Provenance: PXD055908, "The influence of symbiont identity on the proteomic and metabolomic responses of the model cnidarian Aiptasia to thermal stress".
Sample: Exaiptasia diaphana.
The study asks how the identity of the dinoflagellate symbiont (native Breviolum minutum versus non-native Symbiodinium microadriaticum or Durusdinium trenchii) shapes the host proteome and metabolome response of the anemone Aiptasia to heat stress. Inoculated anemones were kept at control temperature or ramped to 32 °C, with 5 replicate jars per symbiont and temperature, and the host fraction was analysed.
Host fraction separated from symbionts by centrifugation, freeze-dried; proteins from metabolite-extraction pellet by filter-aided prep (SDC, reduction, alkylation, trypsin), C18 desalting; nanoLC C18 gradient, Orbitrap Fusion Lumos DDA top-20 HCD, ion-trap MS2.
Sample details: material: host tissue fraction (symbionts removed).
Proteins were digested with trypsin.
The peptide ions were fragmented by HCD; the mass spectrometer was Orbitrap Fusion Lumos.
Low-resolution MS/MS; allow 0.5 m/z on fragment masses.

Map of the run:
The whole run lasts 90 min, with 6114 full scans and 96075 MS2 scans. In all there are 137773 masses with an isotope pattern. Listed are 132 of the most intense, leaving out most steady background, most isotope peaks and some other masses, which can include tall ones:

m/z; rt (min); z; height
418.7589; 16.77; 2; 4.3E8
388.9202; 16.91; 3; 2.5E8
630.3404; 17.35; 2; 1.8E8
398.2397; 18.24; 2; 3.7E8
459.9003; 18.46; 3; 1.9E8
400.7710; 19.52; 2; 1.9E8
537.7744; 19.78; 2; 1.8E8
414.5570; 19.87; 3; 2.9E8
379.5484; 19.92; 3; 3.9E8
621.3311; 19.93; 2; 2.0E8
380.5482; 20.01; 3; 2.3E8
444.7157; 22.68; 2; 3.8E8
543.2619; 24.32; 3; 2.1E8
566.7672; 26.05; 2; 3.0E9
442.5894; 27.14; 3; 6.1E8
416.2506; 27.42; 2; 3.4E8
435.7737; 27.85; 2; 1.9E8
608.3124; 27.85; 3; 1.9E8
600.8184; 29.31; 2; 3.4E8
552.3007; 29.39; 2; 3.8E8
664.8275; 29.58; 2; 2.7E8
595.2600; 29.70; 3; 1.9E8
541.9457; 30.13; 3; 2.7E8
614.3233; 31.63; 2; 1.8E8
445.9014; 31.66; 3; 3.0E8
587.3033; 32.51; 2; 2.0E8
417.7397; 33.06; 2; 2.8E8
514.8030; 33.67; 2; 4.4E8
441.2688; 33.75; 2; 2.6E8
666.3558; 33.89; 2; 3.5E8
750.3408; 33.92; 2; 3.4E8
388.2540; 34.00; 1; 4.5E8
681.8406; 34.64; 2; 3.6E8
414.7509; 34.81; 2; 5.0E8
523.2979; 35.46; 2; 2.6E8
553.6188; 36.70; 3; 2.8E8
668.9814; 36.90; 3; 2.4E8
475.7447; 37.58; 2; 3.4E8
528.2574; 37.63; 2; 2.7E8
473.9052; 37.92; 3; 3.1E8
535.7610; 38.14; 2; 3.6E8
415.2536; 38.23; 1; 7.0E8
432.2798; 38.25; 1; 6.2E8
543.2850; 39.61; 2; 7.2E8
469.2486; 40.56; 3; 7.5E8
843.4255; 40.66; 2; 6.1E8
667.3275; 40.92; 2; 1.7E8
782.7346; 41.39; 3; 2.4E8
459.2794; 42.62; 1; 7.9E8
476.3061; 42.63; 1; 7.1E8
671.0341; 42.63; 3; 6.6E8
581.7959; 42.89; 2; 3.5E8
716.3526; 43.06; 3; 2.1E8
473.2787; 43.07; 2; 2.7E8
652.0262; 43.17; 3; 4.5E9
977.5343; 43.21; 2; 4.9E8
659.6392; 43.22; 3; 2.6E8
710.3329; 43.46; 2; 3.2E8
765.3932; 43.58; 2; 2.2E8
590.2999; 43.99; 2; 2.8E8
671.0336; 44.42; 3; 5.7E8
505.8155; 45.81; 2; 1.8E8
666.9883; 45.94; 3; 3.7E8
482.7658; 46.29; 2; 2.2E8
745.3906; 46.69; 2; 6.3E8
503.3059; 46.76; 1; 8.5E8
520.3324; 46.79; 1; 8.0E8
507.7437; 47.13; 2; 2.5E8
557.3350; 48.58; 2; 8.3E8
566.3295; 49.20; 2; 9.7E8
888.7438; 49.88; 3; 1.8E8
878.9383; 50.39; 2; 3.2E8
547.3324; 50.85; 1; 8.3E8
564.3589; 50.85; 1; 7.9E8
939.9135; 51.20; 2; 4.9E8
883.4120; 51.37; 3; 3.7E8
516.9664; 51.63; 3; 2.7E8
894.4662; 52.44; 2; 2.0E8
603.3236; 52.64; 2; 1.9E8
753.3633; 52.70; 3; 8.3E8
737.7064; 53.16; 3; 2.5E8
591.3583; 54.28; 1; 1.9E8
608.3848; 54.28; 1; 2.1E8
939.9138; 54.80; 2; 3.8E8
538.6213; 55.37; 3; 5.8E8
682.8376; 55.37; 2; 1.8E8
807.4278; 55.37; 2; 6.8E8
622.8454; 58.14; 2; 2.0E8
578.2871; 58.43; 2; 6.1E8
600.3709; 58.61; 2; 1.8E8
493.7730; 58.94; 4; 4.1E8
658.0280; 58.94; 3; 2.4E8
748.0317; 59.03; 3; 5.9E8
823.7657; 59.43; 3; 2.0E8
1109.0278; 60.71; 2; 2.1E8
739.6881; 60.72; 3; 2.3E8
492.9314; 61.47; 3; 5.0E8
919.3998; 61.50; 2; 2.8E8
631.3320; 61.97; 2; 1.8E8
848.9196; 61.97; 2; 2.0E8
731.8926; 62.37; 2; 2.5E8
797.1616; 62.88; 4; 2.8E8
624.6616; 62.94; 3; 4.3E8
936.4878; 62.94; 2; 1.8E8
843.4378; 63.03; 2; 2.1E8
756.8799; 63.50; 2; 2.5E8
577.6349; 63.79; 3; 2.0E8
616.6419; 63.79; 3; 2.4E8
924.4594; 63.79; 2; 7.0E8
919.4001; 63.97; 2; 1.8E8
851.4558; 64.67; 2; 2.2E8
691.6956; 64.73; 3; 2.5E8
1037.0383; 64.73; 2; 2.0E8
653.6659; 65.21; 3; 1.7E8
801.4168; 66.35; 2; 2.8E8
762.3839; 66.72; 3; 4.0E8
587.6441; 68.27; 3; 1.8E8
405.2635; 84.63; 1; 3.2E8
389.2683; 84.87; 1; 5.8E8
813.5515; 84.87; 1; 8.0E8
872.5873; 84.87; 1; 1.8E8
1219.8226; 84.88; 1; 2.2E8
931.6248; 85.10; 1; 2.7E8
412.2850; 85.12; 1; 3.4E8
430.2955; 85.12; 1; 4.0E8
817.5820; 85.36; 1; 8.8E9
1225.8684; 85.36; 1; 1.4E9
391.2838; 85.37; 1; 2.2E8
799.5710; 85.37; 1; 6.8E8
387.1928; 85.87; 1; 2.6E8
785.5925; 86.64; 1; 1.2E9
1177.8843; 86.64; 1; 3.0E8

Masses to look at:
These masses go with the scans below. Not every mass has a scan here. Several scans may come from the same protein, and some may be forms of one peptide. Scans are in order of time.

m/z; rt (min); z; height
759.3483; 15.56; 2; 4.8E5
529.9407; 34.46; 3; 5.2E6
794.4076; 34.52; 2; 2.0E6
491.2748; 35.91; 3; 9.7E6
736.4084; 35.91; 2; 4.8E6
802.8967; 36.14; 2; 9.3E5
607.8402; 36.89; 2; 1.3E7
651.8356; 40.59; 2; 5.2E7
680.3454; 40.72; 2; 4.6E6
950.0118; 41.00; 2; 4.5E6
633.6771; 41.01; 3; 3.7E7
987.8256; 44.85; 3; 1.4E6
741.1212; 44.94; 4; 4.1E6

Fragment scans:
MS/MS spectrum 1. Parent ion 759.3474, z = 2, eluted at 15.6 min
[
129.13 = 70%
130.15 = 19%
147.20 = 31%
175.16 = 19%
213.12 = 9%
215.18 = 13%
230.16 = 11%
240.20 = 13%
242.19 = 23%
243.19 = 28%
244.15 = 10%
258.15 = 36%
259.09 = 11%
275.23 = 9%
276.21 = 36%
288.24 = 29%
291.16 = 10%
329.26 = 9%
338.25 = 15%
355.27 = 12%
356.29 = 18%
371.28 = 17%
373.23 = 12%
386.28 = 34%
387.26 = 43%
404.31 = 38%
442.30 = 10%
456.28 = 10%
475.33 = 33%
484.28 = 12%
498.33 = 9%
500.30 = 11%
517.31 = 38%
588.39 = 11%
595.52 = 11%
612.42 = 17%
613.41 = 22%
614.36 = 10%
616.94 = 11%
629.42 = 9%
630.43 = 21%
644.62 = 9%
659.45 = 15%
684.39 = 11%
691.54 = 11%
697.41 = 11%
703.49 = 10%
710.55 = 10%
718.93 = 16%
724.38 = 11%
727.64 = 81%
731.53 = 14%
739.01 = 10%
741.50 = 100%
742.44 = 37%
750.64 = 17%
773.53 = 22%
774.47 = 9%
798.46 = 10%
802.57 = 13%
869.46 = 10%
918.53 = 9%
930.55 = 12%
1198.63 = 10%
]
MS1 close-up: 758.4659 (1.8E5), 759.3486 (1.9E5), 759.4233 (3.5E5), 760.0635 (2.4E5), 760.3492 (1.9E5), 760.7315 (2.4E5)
Proposed peptide: (pyro)-QM(ox)ENDKNAIAQEK (99%)
From: Rootletin-like coiled-coil domain-containing protein (A0A913X998)
Peak assignments: 129.13 y1-H2O | 147.20 y1 | 242.19 b2-NH3 | 276.21 y2 | 386.28 y3-H2O | 387.26 y7^2 or y3-NH3 | 404.31 y3 | 475.33 y4 | 484.28 b4-H2O | 588.39 y5 | 630.43 y11^2 | 659.45 y6 | 750.64 precursor-H2O^2 | 773.53 y7 | 774.47 y7 iso1 | 930.55 b8

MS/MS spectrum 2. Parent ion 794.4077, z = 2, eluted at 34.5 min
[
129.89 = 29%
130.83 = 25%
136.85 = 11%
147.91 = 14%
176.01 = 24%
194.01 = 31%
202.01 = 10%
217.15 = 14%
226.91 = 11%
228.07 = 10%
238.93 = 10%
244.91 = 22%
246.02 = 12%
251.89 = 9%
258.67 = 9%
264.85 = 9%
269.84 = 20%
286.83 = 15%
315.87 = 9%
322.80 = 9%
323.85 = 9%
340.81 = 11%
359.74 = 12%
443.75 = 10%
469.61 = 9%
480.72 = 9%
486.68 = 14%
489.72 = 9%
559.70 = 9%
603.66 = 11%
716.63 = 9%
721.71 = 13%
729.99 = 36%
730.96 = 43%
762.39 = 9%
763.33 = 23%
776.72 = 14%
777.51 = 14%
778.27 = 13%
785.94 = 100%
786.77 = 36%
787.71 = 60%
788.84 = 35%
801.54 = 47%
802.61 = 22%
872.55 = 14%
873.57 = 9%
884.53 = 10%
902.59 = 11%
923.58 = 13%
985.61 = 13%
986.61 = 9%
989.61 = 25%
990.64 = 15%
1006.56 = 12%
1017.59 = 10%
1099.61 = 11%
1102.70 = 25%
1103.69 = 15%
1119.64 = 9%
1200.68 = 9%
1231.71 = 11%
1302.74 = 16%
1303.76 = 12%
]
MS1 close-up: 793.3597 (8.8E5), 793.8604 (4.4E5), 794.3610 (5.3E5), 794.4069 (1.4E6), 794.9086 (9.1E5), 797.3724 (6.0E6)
Proposed peptide: ERAELSDALNQVSR (99%)
From: Rootletin-like coiled-coil domain-containing protein (A0A913X998)
Peak assignments: 716.63 y6 | 729.99 y13^2 | 787.71 y7 | 788.84 y7 iso1 | 801.54 b7 | 802.61 b7 iso1 | 872.55 b8 | 873.57 b8 iso1 | 902.59 y8 | 985.61 b9 | 986.61 b9 iso1 | 989.61 y9 | 990.64 y9 iso1 | 1099.61 b10 | 1102.70 y10 | 1103.69 y10 iso1 | 1231.71 y11 | 1302.74 y12 | 1303.76 y12 iso1

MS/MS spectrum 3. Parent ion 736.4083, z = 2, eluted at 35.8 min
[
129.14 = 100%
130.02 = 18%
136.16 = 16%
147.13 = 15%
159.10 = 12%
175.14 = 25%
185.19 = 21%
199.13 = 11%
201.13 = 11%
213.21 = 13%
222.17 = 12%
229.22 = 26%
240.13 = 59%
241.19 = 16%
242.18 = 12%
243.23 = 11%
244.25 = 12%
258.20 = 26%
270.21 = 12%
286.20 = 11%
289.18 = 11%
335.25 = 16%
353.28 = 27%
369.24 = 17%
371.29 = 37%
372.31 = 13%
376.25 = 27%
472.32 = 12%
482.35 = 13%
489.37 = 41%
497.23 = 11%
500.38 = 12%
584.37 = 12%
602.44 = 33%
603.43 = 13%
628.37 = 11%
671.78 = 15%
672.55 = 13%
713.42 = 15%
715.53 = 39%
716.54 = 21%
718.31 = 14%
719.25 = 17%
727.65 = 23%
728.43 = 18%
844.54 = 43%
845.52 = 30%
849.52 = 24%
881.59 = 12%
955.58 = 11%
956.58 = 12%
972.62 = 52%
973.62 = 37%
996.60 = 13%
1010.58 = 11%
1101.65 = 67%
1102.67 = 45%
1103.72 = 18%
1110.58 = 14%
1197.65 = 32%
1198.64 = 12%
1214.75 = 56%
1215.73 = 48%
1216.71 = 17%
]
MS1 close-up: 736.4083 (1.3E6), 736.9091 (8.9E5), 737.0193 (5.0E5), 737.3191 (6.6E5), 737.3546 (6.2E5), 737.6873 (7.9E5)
Proposed peptide: EKLEQELILSNR (99%)
From: Rootletin-like coiled-coil domain-containing protein (A0A913X998)
Peak assignments: 175.14 y1 | 240.13 b2-H2O | 258.20 b2 | 289.18 y2 | 353.28 b3-H2O | 371.29 b3 | 372.31 b3 iso1 | 376.25 y3 | 472.32 a4 or y4-NH3 | 482.35 b4-H2O | 489.37 y4 | 500.38 b4 | 584.37 y5-H2O | 602.44 y5 | 603.43 y5 iso1 | 628.37 b5 | 715.53 y6 | 716.54 y6 iso1 | 727.65 precursor-H2O^2 | 844.54 y7 | 845.52 y7 iso1 | 955.58 y8-NH3 or a8 | 972.62 y8 | 973.62 y8 iso1 | 1101.65 y9 | 1102.67 y9 iso1 | 1214.75 y10 | 1215.73 y10 iso1

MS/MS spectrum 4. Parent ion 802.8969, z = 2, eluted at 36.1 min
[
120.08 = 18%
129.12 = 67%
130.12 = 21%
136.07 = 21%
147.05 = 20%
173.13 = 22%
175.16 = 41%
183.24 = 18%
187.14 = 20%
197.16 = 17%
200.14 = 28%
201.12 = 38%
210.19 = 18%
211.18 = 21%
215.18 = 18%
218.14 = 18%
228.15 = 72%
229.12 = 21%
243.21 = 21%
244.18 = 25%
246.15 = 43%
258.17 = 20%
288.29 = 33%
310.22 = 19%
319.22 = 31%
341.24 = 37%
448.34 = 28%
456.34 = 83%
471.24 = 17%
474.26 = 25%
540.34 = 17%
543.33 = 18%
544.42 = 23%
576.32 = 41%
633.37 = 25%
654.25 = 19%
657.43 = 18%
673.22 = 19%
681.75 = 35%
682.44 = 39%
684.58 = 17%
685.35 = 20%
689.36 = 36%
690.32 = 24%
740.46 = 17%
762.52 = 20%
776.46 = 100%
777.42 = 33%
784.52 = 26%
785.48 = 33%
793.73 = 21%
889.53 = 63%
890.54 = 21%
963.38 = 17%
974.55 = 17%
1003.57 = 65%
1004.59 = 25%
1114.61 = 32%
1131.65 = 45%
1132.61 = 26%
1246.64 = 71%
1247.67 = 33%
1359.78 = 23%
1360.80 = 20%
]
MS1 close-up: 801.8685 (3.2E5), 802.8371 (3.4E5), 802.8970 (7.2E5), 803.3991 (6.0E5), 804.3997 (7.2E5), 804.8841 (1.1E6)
Proposed peptide: (cam)-STLDQNLSLQESGR (65%) or something else (35%)
From: Rootletin-like coiled-coil domain-containing protein (A0A913X998), if the peptide is right
Peak assignments: 175.16 y1 | 215.18 y2-NH3 | 218.14 a2 | 228.15 b2-H2O | 246.15 b2 | 319.22 y3 | 341.24 b3-H2O | 448.34 y4 | 456.34 b4-H2O | 474.26 b4 | 576.32 y5 | 689.36 y6 | 776.46 y7 | 777.42 y7 iso1 | 889.53 y8 | 890.54 y8 iso1 | 1003.57 y9 | 1004.59 y9 iso1 | 1114.61 y10-NH3 | 1131.65 y10 | 1132.61 y10 iso1 | 1246.64 y11 | 1247.67 y11 iso1 | 1359.78 y12 | 1360.80 y12 iso1

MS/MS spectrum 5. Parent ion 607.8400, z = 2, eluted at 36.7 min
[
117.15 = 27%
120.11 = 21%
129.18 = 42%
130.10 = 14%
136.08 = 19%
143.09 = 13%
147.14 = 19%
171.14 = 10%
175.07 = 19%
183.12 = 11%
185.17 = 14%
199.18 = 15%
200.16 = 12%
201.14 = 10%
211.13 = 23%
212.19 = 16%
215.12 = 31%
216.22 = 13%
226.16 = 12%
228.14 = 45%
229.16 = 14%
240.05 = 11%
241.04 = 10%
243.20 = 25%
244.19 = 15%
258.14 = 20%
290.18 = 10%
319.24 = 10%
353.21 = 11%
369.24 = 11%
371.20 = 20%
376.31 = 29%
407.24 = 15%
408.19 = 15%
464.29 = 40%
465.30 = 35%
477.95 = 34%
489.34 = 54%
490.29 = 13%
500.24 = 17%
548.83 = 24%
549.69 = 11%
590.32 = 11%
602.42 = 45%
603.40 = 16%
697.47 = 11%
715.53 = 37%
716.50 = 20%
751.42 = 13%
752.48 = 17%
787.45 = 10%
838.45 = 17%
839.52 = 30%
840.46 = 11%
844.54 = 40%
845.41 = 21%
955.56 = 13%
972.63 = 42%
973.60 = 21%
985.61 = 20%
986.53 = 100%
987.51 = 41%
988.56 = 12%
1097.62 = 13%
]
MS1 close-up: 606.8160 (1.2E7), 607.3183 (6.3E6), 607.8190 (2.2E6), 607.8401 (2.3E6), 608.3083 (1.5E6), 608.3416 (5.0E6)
Relative to scan 3, the neutral mass is about 257.14 Da lighter. Shared peaks include scan 3's y1, y3, y4, y5, y6, y7 and y8. Shifted by that mass: that scan's b4 to 243.20 (b2 here), b5 to 371.20 (b3 here).
Proposed peptide: LEQELILSNR (99%)
From: Rootletin-like coiled-coil domain-containing protein (A0A913X998)
Peak assignments: 175.07 y1 | 215.12 a2 | 243.20 b2 | 353.21 b3-H2O | 371.20 b3 | 376.31 y3 | 489.34 y4 | 490.29 y4 iso1 | 500.24 b4 | 602.42 y5 | 603.40 y5 iso1 | 697.47 y6-H2O | 715.53 y6 | 716.50 y6 iso1 | 839.52 b7 | 840.46 b7 iso1 | 844.54 y7 | 845.41 y7 iso1 | 955.56 y8-NH3 | 972.63 y8 | 973.60 y8 iso1

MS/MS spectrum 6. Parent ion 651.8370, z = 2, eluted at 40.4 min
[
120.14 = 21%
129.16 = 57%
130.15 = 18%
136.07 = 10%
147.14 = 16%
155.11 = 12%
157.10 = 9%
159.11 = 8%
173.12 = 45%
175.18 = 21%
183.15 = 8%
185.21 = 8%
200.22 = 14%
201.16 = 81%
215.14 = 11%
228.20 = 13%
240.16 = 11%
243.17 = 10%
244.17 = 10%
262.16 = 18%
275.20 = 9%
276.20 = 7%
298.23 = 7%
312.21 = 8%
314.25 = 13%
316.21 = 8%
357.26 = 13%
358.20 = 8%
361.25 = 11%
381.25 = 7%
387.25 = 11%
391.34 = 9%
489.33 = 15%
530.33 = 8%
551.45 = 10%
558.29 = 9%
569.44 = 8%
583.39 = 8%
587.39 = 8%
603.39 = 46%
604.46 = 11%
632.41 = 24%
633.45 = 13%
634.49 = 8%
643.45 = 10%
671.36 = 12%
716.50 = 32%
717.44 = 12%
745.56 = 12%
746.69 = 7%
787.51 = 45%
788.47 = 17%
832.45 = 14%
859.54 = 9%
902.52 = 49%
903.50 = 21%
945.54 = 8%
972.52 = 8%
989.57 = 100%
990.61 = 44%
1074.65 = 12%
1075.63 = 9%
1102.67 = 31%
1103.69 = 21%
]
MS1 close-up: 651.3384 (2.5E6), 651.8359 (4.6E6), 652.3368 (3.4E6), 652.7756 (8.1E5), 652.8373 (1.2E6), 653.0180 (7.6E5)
Against scan 2, the neutral mass is about 285.14 Da lighter. Recurring here: that scan's y6, y7, y8, y9 and y10. Moved by the same mass: scan 2's b8 to 587.39 (b6 here).
Proposed peptide: AELSDALNQVSR (99%)
From: Rootletin-like coiled-coil domain-containing protein (A0A913X998)
Peak assignments: 157.10 y1-H2O | 173.12 a2 | 175.18 y1 | 183.15 b2-H2O | 201.16 b2 | 262.16 y2 | 314.25 b3 | 361.25 y3 | 489.33 y4 | 587.39 b6 | 603.39 y5 | 604.46 y5 iso1 | 716.50 y6 | 717.44 y6 iso1 | 787.51 y7 | 788.47 y7 iso1 | 902.52 y8 | 903.50 y8 iso1 | 972.52 y9-NH3 | 989.57 y9 | 990.61 y9 iso1 | 1102.67 y10 | 1103.69 y10 iso1

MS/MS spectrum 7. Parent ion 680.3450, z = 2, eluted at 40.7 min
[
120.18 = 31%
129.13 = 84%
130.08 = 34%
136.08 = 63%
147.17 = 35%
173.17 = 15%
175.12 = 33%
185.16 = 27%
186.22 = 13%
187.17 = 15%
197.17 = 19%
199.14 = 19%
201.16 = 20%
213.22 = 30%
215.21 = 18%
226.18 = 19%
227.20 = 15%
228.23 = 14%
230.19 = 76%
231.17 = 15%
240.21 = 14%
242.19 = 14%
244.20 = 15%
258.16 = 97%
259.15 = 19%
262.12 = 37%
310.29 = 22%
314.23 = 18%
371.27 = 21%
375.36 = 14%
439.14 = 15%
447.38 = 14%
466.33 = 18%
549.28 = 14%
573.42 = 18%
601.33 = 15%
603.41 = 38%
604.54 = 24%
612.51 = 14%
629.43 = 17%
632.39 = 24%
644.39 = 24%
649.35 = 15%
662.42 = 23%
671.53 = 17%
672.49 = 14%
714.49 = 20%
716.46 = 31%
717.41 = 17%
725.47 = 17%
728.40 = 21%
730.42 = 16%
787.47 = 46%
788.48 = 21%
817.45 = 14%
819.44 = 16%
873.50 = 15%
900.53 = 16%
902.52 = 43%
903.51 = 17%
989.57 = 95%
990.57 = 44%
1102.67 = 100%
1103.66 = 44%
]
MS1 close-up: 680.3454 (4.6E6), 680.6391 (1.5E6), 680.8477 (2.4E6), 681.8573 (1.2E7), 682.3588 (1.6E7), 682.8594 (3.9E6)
Against scan 6, this peptide measures about 57.02 Da heavier. The peaks in common include that scan's y1, y2, y5, y6, y7, y8, y9 and y10. Moved by the same mass: that scan's b2 to 258.16, b3 to 371.27, b6 to 644.39.
Proposed peptide: (cam)-AELSDALNQVSR (80%) or AE(cam)LSDALNQVSR (5%) or something else (15%)
Positional isomers that this scan does not fully resolve.
From: Rootletin-like coiled-coil domain-containing protein (A0A913X998)
Peak assignments, taking the likeliest candidate: 129.13 b1 | 175.12 y1 | 230.19 a2 | 240.21 b2-H2O | 244.20 y2-H2O | 258.16 b2 | 262.12 y2 | 371.27 b3 | 573.42 b5 | 603.41 y5 | 644.39 b6 | 671.53 precursor-H2O^2 | 716.46 y6 | 717.41 y6 iso1 | 787.47 y7 | 788.48 y7 iso1 | 902.52 y8 | 903.51 y8 iso1 | 989.57 y9 | 990.57 y9 iso1 | 1102.67 y10 | 1103.66 y10 iso1

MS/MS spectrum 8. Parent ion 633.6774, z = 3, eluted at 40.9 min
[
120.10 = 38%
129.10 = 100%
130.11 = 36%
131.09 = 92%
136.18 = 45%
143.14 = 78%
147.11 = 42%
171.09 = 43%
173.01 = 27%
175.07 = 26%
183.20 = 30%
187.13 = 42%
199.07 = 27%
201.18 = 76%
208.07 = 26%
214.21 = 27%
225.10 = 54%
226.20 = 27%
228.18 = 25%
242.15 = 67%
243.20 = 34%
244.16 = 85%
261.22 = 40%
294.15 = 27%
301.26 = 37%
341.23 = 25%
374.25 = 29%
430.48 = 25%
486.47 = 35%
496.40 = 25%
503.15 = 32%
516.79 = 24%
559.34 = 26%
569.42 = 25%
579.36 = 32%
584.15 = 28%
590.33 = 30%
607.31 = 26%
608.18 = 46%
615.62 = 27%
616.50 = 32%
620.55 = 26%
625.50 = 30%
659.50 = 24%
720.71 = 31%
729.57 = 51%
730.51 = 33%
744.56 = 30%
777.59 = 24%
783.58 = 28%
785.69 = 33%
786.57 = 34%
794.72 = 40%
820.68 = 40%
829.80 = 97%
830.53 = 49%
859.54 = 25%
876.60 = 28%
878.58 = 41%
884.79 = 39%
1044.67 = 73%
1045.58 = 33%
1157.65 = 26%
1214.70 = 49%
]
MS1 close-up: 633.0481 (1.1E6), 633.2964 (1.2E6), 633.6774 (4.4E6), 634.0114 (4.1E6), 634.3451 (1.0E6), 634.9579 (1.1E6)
Proposed peptide: LQSLNEGLGQDKLELNK (99%)
From: Rootletin-like coiled-coil domain-containing protein (A0A913X998)
Peak assignments: 129.10 y1-H2O | 131.09 y2^2 | 147.11 y1 | 214.21 a2 | 225.10 b2-NH3 | 242.15 b2 | 261.22 y2 | 301.26 a3 | 374.25 y3 | 430.48 y7^2 | 569.42 b11-H2O^2 | 579.36 y10^2 | 608.18 y11^2 | 616.50 y5 | 729.57 y13^2 | 744.56 y6 | 829.80 y15^2 | 859.54 y7 | 1044.67 y9 | 1045.58 y9 iso1 | 1157.65 y10 | 1214.70 y11

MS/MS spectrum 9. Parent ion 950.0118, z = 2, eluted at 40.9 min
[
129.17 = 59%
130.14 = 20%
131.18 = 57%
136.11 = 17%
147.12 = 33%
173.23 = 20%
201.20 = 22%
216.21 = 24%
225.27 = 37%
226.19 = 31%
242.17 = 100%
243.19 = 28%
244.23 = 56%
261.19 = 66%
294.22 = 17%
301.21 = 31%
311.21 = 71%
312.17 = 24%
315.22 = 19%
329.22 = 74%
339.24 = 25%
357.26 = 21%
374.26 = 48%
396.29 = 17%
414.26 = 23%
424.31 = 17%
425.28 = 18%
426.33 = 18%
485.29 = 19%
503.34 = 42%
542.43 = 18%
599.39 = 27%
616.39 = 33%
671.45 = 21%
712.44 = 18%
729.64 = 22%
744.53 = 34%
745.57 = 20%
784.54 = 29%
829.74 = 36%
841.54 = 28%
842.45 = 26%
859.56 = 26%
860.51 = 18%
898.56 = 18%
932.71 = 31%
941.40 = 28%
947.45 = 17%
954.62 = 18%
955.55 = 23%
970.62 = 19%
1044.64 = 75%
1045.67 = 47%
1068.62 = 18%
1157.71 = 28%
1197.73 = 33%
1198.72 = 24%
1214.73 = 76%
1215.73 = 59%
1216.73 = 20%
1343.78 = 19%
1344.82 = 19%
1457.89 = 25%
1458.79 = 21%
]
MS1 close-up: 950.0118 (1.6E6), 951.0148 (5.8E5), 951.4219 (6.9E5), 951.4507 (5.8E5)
Same neutral mass as scan 8, at another charge and at about the same time. The peaks in common include that scan's y5, y6, y7, y9, y10, y11, y13^2 and y15^2.
Proposed peptide: LQSLNEGLGQDKLELNK (99%)
From: Rootletin-like coiled-coil domain-containing protein (A0A913X998)
Peak assignments: 129.17 y1-H2O | 147.12 y1 | 242.17 b2 | 261.19 y2 | 301.21 a3 | 311.21 b3-H2O | 329.22 b3 | 357.26 y3-NH3 | 374.26 y3 | 414.26 a4 | 424.31 b4-H2O | 425.28 b4-NH3 | 485.29 y4-H2O or y8-H2O^2 | 503.34 y4 | 599.39 y5-NH3 | 616.39 y5 | 729.64 y13^2 | 744.53 y6 | 745.57 y6 iso1 | 829.74 y15^2 | 841.54 y7-H2O | 859.56 y7 | 860.51 y7 iso1 | 970.62 y8-NH3 | 1044.64 y9 | 1045.67 y9 iso1 | 1157.71 y10 | 1197.73 y11-NH3 | 1198.72 y11-NH3 iso1 | 1214.73 y11 | 1215.73 y11 iso1 | 1343.78 y12 | 1344.82 y12 iso1 | 1457.89 y13 | 1458.79 y13 iso1

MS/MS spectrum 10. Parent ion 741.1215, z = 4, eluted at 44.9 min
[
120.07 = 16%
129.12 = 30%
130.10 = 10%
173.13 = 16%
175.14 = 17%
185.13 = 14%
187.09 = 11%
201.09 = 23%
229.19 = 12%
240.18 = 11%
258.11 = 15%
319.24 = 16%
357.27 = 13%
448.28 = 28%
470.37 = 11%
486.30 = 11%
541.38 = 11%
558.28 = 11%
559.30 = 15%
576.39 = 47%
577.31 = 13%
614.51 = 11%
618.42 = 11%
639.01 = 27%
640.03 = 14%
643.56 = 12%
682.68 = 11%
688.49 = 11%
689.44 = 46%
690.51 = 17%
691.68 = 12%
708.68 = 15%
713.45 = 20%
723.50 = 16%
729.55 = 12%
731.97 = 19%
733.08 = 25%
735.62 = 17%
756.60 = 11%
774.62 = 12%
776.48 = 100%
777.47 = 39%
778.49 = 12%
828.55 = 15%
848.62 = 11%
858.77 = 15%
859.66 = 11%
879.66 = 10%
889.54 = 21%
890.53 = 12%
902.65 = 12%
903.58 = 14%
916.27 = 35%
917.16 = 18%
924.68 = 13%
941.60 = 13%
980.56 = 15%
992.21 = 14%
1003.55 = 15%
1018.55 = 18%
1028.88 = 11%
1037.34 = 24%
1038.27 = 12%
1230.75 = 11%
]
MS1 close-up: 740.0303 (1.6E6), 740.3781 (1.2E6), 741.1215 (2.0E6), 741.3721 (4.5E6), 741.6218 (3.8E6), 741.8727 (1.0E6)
Proposed peptide: VEQEKVDLDTEKSTLDQNLSLQESGR (99%)
From: Rootletin-like coiled-coil domain-containing protein (A0A913X998)
Peak assignments: 175.14 y1 | 201.09 a2 | 229.19 b2 | 319.24 y3 | 357.27 b3 | 448.28 y4 | 486.30 b4 | 559.30 y5-NH3 | 576.39 y5 | 577.31 y5 iso1 | 614.51 b5 | 689.44 y6 | 690.51 y6 iso1 | 713.45 b6 | 774.62 y14^2 | 776.48 y7 | 777.47 y7 iso1 | 828.55 b7 | 858.77 b15^2 | 889.54 y8 | 890.53 y8 iso1 | 916.27 b16^2 | 941.60 b8 | 1003.55 y9 | 1037.34 b18^2

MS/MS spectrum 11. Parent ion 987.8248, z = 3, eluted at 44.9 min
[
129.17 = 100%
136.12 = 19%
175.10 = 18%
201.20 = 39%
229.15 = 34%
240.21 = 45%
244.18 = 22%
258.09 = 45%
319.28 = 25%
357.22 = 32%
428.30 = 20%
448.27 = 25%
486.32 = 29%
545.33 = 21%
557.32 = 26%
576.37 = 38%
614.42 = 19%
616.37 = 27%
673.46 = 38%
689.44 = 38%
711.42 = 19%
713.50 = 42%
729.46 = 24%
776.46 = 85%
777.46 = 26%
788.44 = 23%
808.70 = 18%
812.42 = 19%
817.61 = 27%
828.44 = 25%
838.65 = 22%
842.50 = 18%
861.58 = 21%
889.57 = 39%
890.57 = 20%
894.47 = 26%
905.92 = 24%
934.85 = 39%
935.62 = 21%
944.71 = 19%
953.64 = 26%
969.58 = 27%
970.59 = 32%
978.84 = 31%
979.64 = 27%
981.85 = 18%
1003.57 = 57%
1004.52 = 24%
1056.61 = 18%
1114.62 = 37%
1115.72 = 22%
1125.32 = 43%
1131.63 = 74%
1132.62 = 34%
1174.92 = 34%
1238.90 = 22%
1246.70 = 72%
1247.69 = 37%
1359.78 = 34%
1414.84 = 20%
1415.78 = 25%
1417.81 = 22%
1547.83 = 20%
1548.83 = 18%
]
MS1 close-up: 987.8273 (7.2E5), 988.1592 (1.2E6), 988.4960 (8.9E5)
The same neutral mass as scan 10, in a different charge state and at about the same time. Recurring here: that scan's y1, y3, y4, y5, y6, y7, y8 and y9.
Proposed peptide: VEQEKVDLDTEKSTLDQNLSLQESGR (99%)
From: Rootletin-like coiled-coil domain-containing protein (A0A913X998)
Peak assignments: 175.10 y1 | 201.20 a2 | 229.15 b2 | 319.28 y3 | 357.22 b3 | 448.27 y4 | 486.32 b4 | 576.37 y5 | 614.42 b5 | 689.44 y6 | 713.50 b6 | 729.46 b19^3 | 776.46 y7 | 777.46 y7 iso1 | 828.44 b7 | 838.65 y15^2 | 889.57 y8 | 890.57 y8 iso1 | 944.71 y17-H2O^2 | 953.64 y17^2 | 981.85 precursor-H2O^3 | 1003.57 y9 | 1004.52 y9 iso1 | 1056.61 b9 | 1114.62 y10-NH3 | 1115.72 y10-NH3 iso1 | 1125.32 y20^2 | 1131.63 y10 | 1132.62 y10 iso1 | 1174.92 y21^2 | 1238.90 y22^2 | 1246.70 y11 | 1247.69 y11 iso1 | 1359.78 y12 | 1414.84 b12 | 1547.83 y14 | 1548.83 y14 iso1

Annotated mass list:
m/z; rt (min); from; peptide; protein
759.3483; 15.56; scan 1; (pyro)-QM(ox)ENDKNAIAQEK; Rootletin-like coiled-coil domain-containing protein (A0A913X998)
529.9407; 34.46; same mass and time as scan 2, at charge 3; ERAELSDALNQVSR; Rootletin-like coiled-coil domain-containing protein (A0A913X998)
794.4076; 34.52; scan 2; ERAELSDALNQVSR; Rootletin-like coiled-coil domain-containing protein (A0A913X998)
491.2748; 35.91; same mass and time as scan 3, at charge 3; EKLEQELILSNR; Rootletin-like coiled-coil domain-containing protein (A0A913X998)
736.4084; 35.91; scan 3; EKLEQELILSNR; Rootletin-like coiled-coil domain-containing protein (A0A913X998)
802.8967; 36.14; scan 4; (cam)-STLDQNLSLQESGR (uncertain); Rootletin-like coiled-coil domain-containing protein (A0A913X998), if the peptide is right
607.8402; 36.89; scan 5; LEQELILSNR; Rootletin-like coiled-coil domain-containing protein (A0A913X998)
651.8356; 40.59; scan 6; AELSDALNQVSR; Rootletin-like coiled-coil domain-containing protein (A0A913X998)
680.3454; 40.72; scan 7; (cam)-AELSDALNQVSR (site uncertain); Rootletin-like coiled-coil domain-containing protein (A0A913X998)
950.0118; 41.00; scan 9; LQSLNEGLGQDKLELNK; Rootletin-like coiled-coil domain-containing protein (A0A913X998)
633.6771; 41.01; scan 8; LQSLNEGLGQDKLELNK; Rootletin-like coiled-coil domain-containing protein (A0A913X998)
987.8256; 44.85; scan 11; VEQEKVDLDTEKSTLDQNLSLQESGR; Rootletin-like coiled-coil domain-containing protein (A0A913X998)
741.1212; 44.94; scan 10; VEQEKVDLDTEKSTLDQNLSLQESGR; Rootletin-like coiled-coil domain-containing protein (A0A913X998)

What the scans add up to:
- Scans 1, 2, 3, 5, 6, 7, 8, 9, 10 and 11: 7 peptides of Rootletin-like coiled-coil domain-containing protein (A0A913X998). These scans cover residues 782-798, 802-814 and 831-882 of its 2159 residues. Scan 4 may belong here too.